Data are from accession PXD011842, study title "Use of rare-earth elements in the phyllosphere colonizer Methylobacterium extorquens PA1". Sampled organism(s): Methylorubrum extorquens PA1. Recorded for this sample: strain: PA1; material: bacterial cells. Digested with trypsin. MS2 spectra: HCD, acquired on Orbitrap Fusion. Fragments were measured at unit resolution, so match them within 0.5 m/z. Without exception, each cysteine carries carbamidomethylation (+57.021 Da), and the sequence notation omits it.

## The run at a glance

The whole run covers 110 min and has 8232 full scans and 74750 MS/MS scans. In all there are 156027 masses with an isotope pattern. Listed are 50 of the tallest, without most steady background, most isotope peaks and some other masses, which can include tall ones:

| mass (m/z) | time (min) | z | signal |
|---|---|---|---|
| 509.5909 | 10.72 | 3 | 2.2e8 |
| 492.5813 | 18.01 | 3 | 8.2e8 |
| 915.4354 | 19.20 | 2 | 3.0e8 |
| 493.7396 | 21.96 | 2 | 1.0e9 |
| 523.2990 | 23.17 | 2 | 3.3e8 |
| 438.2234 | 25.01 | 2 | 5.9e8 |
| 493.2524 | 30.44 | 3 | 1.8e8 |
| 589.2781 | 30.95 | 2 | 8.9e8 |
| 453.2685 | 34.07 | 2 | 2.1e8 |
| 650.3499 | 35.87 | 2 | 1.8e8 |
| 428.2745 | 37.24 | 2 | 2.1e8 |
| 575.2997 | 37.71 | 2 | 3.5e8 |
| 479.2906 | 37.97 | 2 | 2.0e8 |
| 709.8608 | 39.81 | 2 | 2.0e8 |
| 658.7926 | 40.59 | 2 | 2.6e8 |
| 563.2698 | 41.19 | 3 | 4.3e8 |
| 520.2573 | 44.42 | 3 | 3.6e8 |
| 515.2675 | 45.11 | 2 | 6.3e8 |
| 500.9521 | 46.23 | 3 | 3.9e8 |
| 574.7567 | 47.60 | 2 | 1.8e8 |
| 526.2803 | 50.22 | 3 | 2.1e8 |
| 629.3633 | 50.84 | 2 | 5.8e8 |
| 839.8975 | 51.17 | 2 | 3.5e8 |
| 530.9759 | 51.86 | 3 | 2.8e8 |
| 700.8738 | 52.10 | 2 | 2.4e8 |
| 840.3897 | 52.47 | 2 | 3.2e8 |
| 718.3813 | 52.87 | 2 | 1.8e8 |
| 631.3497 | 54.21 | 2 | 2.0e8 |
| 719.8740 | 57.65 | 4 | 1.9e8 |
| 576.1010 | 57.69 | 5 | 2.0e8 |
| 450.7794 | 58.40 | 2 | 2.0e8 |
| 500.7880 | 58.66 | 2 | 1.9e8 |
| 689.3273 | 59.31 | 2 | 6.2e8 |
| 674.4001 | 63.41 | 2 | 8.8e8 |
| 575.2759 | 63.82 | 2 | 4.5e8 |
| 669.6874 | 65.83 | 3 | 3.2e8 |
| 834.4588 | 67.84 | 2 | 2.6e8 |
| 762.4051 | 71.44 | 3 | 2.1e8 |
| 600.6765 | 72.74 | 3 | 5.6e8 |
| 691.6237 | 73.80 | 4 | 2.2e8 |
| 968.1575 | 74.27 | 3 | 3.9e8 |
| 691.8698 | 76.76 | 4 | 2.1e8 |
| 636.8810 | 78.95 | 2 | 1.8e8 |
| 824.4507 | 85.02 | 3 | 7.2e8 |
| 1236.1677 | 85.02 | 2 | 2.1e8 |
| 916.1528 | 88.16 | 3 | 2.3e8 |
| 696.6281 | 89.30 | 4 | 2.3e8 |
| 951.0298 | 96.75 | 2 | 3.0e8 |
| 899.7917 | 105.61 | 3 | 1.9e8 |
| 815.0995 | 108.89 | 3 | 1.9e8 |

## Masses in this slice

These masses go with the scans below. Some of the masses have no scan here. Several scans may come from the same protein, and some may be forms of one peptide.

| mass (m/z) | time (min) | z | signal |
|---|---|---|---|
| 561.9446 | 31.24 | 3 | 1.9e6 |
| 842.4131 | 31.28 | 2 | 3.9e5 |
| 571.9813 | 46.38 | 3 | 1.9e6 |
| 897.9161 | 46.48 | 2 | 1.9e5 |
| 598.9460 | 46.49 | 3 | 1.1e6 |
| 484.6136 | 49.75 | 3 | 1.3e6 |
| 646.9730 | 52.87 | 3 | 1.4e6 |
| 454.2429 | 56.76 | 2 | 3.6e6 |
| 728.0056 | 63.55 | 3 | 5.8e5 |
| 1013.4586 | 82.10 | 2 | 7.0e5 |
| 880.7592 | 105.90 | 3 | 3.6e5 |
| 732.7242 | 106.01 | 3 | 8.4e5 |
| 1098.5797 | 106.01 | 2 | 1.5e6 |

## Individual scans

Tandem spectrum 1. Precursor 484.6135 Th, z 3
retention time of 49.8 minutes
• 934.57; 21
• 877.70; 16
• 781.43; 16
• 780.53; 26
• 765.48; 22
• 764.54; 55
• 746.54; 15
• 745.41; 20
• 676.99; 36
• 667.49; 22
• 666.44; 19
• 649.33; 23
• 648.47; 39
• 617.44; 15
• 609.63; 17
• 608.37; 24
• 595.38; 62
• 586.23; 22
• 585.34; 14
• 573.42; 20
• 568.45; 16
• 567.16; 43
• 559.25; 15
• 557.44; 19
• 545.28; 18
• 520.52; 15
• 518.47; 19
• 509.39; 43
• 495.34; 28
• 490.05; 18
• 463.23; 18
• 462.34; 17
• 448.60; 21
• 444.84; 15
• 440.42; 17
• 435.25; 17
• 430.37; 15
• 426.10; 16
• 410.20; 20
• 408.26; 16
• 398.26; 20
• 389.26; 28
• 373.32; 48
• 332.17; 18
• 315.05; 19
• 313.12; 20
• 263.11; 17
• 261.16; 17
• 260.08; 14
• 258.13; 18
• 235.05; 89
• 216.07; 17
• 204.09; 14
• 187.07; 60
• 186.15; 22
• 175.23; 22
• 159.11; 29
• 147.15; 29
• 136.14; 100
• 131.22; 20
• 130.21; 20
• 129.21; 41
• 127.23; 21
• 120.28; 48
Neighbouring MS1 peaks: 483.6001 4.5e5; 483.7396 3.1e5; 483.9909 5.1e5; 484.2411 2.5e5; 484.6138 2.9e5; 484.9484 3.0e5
Peptide: VYGPTGIGVLYGKK (prob. 98%)
Source protein: Cysteine desulfurase (sufS, A0A1S1NXI1, Methylorubrum extorquens)
Identified fragments: 129.21 (y1-H2O+), 136.14 (Imm-Y), 147.15 (y1+), 235.05 (a2+), 263.11 (b2+), 332.17 (y3+), 373.32 (b8++), 389.26 (a4+), 495.34 (y4+), 518.47 (y10++), 567.16 (y11++), 595.38 (y12++), 608.37 (y5+), 676.99 (y13++), 745.41 (b8+), 764.54 (y7+), 765.48 (y7+ 13C), 877.70 (y8+), 934.57 (y9+)

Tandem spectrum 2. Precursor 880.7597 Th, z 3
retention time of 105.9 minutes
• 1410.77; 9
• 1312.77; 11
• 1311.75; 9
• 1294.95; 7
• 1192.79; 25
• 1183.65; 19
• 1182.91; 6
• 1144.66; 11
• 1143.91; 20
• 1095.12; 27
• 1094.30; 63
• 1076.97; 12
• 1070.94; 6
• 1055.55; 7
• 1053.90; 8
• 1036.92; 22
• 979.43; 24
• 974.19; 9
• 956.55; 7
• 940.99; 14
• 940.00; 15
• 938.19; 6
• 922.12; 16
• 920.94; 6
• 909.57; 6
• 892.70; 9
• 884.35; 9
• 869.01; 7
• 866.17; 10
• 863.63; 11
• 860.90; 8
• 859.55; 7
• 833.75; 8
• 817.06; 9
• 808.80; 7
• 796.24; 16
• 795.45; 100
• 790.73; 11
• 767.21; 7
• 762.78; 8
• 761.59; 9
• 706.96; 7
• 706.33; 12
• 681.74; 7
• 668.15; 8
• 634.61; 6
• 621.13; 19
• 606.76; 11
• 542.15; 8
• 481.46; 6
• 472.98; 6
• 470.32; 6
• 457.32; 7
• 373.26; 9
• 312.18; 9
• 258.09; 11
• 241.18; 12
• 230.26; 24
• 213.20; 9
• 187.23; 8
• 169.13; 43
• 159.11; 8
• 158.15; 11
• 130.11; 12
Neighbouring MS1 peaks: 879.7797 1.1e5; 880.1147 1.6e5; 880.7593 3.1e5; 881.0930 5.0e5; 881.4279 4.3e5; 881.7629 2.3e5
Peptide: WAPVDDDGNFLVEEYEKLFTPR (prob. 99%)
Source protein: Cysteine desulfurase (sufS, A0A1S1NXI1, Methylorubrum extorquens)
Identified fragments: 158.15 (y1-NH3+), 187.23 (y3++), 230.26 (a2+), 258.09 (b2+), 373.26 (y3+), 606.76 (b11-H2O++), 706.33 (y11++), 761.59 (y6+), 795.45 (y20+++), 979.43 (y16++), 1036.92 (y17++), 1094.30 (y18++), 1143.91 (y19++), 1311.75 (y10+), 1410.77 (y11+)

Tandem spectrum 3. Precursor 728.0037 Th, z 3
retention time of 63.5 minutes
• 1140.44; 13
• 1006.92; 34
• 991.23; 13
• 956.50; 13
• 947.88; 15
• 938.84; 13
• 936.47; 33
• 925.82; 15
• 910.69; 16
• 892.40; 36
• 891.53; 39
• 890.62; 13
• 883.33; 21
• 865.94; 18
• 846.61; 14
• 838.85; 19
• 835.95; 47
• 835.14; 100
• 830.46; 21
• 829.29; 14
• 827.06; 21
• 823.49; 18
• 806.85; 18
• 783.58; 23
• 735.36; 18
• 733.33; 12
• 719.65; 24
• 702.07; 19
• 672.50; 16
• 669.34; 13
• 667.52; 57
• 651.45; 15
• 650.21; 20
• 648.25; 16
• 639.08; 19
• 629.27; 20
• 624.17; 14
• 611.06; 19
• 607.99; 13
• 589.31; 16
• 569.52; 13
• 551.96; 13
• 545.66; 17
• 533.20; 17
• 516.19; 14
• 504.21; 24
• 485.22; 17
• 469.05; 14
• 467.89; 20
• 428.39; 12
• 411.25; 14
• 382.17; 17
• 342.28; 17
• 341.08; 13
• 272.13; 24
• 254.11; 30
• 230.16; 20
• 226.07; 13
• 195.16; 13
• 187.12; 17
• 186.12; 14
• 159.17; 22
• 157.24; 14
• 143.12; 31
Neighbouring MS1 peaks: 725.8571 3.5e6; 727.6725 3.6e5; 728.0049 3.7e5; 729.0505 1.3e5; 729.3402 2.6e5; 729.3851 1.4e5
Peptide: GITQIGYDGHGFAFDN[+0.9840]ESPR (prob. 70%)
Source protein: Ergothioneine biosynthesis protein EgtB (egtB, A0AAX3WA06, Methylorubrum extorquens), if the peptide is right
Identified fragments: 143.12 (a2+), 254.11 (b3-H2O+ or y2-H2O+), 272.13 (y2+ or b3+), 341.08 (y3-H2O+), 382.17 (b4-H2O+), 667.52 (y12++), 733.33 (b7+), 806.85 (y14++), 830.46 (b8-H2O+), 835.14 (y15++), 891.53 (y16++), 936.47 (y8+), 1006.92 (y18++), 1140.44 (y10+)

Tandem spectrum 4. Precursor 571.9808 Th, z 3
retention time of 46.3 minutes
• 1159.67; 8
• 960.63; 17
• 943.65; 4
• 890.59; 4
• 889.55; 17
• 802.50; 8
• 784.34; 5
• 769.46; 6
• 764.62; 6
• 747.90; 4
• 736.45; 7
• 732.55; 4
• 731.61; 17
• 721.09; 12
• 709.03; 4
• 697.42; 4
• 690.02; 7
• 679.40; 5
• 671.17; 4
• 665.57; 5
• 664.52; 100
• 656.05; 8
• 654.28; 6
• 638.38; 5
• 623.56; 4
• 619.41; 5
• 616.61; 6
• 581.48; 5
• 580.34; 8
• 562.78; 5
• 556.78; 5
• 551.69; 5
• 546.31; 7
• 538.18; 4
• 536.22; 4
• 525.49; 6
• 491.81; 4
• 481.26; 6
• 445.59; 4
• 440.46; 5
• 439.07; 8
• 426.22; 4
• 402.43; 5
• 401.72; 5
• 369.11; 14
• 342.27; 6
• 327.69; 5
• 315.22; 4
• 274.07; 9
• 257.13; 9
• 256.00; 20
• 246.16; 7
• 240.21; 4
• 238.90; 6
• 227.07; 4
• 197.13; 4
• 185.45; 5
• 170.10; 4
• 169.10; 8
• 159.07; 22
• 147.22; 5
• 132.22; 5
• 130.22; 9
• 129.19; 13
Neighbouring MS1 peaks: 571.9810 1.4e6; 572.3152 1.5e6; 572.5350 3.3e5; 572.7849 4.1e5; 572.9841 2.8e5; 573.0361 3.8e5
Peptide: WSLPAAQASAGQSALKK (prob. 99%)
Source protein: Ergothioneine biosynthesis protein EgtB (egtB, A0AAX3WA06, Methylorubrum extorquens)
Identified fragments: 129.19 (y1-H2O+), 147.22 (y1+), 159.07 (Imm-W), 246.16 (a2+), 256.00 (b2-H2O+), 274.07 (b2+), 369.11 (b3-H2O+), 401.72 (y8++), 546.31 (y5+), 580.34 (y12++), 664.52 (y14++), 721.09 (y15++), 731.61 (y7+), 732.55 (y7+ 13C), 736.45 (b7-H2O+), 764.62 (y16++), 802.50 (y8+), 889.55 (y9+), 890.59 (y9+ 13C), 960.63 (y10+), 1159.67 (y12+)

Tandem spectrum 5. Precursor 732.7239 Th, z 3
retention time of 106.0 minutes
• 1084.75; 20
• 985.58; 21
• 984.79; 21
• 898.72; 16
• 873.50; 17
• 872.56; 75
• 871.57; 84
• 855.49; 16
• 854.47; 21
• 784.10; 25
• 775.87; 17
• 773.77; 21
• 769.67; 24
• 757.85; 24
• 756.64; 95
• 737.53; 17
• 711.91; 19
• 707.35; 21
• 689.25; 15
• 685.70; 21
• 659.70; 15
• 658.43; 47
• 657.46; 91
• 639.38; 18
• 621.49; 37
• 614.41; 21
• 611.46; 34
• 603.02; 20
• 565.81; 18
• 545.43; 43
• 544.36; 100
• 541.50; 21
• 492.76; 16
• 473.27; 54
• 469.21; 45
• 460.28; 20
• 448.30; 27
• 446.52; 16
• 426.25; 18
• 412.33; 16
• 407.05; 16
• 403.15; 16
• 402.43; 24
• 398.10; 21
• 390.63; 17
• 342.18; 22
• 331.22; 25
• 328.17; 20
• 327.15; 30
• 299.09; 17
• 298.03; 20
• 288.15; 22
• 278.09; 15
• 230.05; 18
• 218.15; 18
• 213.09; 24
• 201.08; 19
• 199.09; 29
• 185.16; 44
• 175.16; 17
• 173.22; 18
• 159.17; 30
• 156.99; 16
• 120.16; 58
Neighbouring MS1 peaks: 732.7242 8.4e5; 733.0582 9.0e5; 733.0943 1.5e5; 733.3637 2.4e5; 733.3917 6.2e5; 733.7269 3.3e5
Peptide: ASFGLYNTTQEIDVLAAALAK (prob. 99%)
Source protein: Cysteine desulfurase (sufS, A0A1S1NXI1, Methylorubrum extorquens)
Identified fragments: 120.16 (Imm-F), 159.17 (b2+), 218.15 (y2+), 278.09 (a3+), 288.15 (b3-H2O+), 331.22 (y3+), 402.43 (y4+), 473.27 (y5+), 492.76 (y10++), 544.36 (y6+), 545.43 (y6+ 13C), 621.49 (y12++), 639.38 (b6+), 657.46 (y7+), 658.43 (y7+ 13C), 711.91 (b13-H2O++), 756.64 (y8+), 854.47 (b8+), 871.57 (y9+), 984.79 (y10+)

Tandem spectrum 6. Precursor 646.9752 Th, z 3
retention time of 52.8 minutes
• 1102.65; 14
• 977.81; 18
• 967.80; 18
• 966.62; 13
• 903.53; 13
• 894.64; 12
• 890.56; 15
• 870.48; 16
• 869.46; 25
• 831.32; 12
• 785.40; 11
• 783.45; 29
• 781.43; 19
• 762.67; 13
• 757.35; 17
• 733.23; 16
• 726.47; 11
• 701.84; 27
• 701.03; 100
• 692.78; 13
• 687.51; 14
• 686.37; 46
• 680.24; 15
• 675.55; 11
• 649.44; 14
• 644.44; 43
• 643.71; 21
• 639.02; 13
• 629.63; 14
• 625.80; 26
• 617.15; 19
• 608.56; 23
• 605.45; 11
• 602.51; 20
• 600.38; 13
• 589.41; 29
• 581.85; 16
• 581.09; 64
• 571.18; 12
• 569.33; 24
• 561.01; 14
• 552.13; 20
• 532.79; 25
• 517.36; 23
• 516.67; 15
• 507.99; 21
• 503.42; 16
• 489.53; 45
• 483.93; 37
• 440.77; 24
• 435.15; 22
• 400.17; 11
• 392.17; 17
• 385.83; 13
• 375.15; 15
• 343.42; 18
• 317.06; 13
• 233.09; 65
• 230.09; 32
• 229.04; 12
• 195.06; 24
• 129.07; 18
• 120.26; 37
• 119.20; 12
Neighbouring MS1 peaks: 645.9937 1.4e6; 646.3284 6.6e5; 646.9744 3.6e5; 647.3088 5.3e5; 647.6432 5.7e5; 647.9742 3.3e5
Peptide: no confident match

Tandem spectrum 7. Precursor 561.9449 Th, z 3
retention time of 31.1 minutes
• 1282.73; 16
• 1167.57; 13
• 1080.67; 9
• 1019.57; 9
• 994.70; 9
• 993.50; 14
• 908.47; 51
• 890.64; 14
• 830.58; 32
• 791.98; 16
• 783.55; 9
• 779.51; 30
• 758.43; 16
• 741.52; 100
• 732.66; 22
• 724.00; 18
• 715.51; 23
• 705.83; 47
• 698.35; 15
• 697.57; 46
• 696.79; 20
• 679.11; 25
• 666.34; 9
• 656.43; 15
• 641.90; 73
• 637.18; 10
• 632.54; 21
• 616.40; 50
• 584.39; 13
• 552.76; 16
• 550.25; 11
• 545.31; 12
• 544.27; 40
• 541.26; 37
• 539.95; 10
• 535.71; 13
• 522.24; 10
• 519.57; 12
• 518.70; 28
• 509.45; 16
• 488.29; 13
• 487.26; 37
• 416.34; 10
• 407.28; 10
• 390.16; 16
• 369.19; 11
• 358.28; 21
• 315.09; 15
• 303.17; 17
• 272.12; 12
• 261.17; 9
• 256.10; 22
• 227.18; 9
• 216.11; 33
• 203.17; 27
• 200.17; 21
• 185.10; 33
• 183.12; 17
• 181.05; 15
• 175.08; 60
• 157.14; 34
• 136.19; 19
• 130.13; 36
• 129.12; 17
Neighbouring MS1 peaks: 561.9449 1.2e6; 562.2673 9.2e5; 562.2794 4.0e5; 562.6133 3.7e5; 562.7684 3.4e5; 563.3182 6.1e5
Peptide: TTAQDSSYDVEAIRK (prob. 99%)
Source protein: Cysteine desulfurase (sufS, A0A1S1NXI1, Methylorubrum extorquens)
Identified fragments: 129.12 (y1-H2O+), 130.13 (y1-NH3+), 136.19 (Imm-Y), 175.08 (a2+), 185.10 (b2-H2O+), 203.17 (b2+), 256.10 (b3-H2O+), 303.17 (y2+), 358.28 (y6++), 390.16 (y10+++), 416.34 (y3+), 487.26 (y4+), 488.29 (y4+ 13C), 541.26 (y9++), 584.39 (y10++), 616.40 (y5+), 641.90 (y11++), 705.83 (y12++), 715.51 (y6+), 741.52 (y13++), 791.98 (y14++), 830.58 (y7+), 993.50 (y8+), 1080.67 (y9+), 1167.57 (y10+), 1282.73 (y11+)

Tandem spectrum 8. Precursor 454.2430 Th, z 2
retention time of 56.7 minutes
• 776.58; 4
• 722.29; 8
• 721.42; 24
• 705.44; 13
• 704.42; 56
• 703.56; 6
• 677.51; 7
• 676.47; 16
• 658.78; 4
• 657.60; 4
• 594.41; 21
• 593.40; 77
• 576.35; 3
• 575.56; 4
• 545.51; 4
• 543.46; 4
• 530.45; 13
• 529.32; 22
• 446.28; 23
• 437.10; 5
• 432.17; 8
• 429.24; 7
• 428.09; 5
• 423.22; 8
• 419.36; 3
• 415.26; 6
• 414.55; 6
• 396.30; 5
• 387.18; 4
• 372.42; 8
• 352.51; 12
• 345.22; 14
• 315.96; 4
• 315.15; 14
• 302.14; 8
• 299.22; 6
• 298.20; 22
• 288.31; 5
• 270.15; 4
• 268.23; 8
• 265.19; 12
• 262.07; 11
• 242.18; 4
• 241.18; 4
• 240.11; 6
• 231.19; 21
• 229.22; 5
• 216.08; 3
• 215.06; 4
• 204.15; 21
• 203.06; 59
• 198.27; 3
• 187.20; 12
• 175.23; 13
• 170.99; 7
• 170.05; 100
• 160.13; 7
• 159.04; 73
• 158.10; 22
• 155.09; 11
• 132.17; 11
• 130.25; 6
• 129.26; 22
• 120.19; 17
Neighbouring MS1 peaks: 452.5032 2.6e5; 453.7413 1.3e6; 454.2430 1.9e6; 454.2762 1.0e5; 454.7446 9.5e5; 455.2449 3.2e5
Peptide: WQFTGLR (prob. 99%)
Source protein: Ergothioneine biosynthesis protein EgtB (egtB, A0AAX3WA06, Methylorubrum extorquens)
Identified fragments: 120.19 (Imm-F), 158.10 (y1-NH3+), 175.23 (y1+), 270.15 (y2-H2O+), 288.31 (y2+), 298.20 (b2-NH3+), 315.15 (b2+), 345.22 (y3+), 429.24 (y4-NH3+), 446.28 (y4+), 593.40 (y5+), 594.41 (y5+ 13C), 704.42 (y6-NH3+), 705.44 (y6-NH3+ 13C), 721.42 (y6+), 722.29 (y6+ 13C)

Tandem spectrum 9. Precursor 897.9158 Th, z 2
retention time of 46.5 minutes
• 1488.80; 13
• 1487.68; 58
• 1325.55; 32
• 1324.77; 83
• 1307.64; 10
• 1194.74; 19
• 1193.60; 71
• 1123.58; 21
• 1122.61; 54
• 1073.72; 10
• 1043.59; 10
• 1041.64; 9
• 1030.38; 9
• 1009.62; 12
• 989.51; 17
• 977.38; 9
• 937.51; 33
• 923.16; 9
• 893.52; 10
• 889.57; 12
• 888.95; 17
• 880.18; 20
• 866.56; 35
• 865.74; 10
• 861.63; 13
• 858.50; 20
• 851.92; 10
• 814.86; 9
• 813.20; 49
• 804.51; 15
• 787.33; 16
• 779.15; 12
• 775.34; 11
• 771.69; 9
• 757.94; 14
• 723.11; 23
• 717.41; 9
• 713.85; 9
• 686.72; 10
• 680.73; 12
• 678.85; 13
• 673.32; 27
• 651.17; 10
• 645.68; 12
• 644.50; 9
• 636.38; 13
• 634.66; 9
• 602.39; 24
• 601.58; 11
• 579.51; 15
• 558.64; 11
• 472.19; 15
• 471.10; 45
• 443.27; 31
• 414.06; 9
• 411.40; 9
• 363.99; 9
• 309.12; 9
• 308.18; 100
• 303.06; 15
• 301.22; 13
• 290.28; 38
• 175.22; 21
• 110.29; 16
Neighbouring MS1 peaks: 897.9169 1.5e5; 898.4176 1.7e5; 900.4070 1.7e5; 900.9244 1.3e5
Peptide: GLHYMANAATEGFEGAR (prob. 99%)
Source protein: Cysteine desulfurase (sufS, A0A1S1NXI1, Methylorubrum extorquens)
Identified fragments: 110.29 (Imm-H), 175.22 (y1+), 290.28 (b3-H2O+), 303.06 (y3+), 308.18 (b3+), 443.27 (a4+), 471.10 (b4+), 472.19 (b4+ 13C), 579.51 (y5+), 602.39 (b5+), 636.38 (y6+), 673.32 (b6+), 787.33 (b7+), 813.20 (y15++), 858.50 (b8+), 866.56 (y8+), 888.95 (precursor-H2O++), 937.51 (y9+), 1030.38 (b10+), 1122.61 (y11+), 1123.58 (y11+ 13C), 1193.60 (y12+), 1194.74 (y12+ 13C), 1307.64 (y13-NH3+), 1324.77 (y13+), 1487.68 (y14+), 1488.80 (y14+ 13C)

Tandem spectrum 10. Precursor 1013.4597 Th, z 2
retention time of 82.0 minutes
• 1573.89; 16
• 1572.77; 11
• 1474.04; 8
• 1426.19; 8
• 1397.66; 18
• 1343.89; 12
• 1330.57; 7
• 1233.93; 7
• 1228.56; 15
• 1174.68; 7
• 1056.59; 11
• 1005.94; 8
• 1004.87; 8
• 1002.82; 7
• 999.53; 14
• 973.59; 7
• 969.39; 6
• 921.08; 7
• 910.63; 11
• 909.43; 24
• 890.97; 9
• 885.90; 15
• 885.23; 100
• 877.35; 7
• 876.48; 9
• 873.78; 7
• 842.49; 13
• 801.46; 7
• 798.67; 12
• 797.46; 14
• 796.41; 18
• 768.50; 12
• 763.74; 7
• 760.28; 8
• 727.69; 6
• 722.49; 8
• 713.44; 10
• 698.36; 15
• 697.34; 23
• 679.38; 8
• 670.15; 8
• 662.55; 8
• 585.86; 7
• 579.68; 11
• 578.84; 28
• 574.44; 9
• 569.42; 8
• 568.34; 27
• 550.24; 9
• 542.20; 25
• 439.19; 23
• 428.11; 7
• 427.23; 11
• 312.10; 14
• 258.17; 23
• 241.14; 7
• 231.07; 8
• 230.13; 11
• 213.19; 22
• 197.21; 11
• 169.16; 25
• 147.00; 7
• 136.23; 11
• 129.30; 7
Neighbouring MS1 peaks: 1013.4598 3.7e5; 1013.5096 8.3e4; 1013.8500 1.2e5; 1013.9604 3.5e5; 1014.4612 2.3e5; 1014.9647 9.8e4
Against scan 2, this peptide measures about 614.35 Da lighter. The peaks in common include that scan's b2+. Shifted by that mass: that scan's y6+ to 147.00 (y1+ here), y10+ to 697.34 (y5+ here), y11+ to 796.41 (y6+ here).
Peptide: WAPVDDDGNFLVEEYEK (prob. 99%)
Source protein: Cysteine desulfurase (sufS, A0A1S1NXI1, Methylorubrum extorquens)
Identified fragments: 136.23 (Imm-Y), 147.00 (y1+), 230.13 (a2+), 241.14 (b2-NH3+), 258.17 (b2+), 439.19 (y3+), 550.24 (y4-H2O+), 568.34 (y4+), 585.86 (y9++), 679.38 (y5-H2O+), 697.34 (y5+), 796.41 (y6+), 885.23 (y15++), 909.43 (y7+), 910.63 (y7+ 13C), 1056.59 (y8+), 1572.77 (y13+)

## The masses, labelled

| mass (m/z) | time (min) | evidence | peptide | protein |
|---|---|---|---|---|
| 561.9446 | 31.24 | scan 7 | TTAQDSSYDVEAIRK | sufS |
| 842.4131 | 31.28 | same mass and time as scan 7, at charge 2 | TTAQDSSYDVEAIRK | sufS |
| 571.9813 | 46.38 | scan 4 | WSLPAAQASAGQSALKK | egtB |
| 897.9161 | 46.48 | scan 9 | GLHYMANAATEGFEGAR | sufS |
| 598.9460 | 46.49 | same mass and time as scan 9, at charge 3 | GLHYMANAATEGFEGAR | sufS |
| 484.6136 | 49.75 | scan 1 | VYGPTGIGVLYGKK | sufS |
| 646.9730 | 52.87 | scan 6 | unknown | - |
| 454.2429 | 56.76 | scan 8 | WQFTGLR | egtB |
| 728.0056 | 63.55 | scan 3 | GITQIGYDGHGFAFDN[+0.9840]ESPR (uncertain) | egtB, if the peptide is right |
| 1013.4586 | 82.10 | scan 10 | WAPVDDDGNFLVEEYEK | sufS |
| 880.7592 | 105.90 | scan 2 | WAPVDDDGNFLVEEYEKLFTPR | sufS |
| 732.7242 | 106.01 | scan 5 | ASFGLYNTTQEIDVLAAALAK | sufS |
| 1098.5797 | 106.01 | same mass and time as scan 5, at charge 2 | ASFGLYNTTQEIDVLAAALAK | sufS |

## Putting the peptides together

- Scans 1, 2, 5, 7, 9 and 10: 6 peptides of Cysteine desulfurase (sufS, A0A1S1NXI1, Methylorubrum extorquens). These scans cover residues 7-21, 68-84, 155-176, 239-252 and 392-412 of its 418 residues.
- Scans 4 and 8: 2 peptides of Ergothioneine biosynthesis protein EgtB (egtB, A0AAX3WA06, Methylorubrum extorquens). These scans cover residues 192-208 and 408-414 of its 420 residues. Scan 3 may belong here too.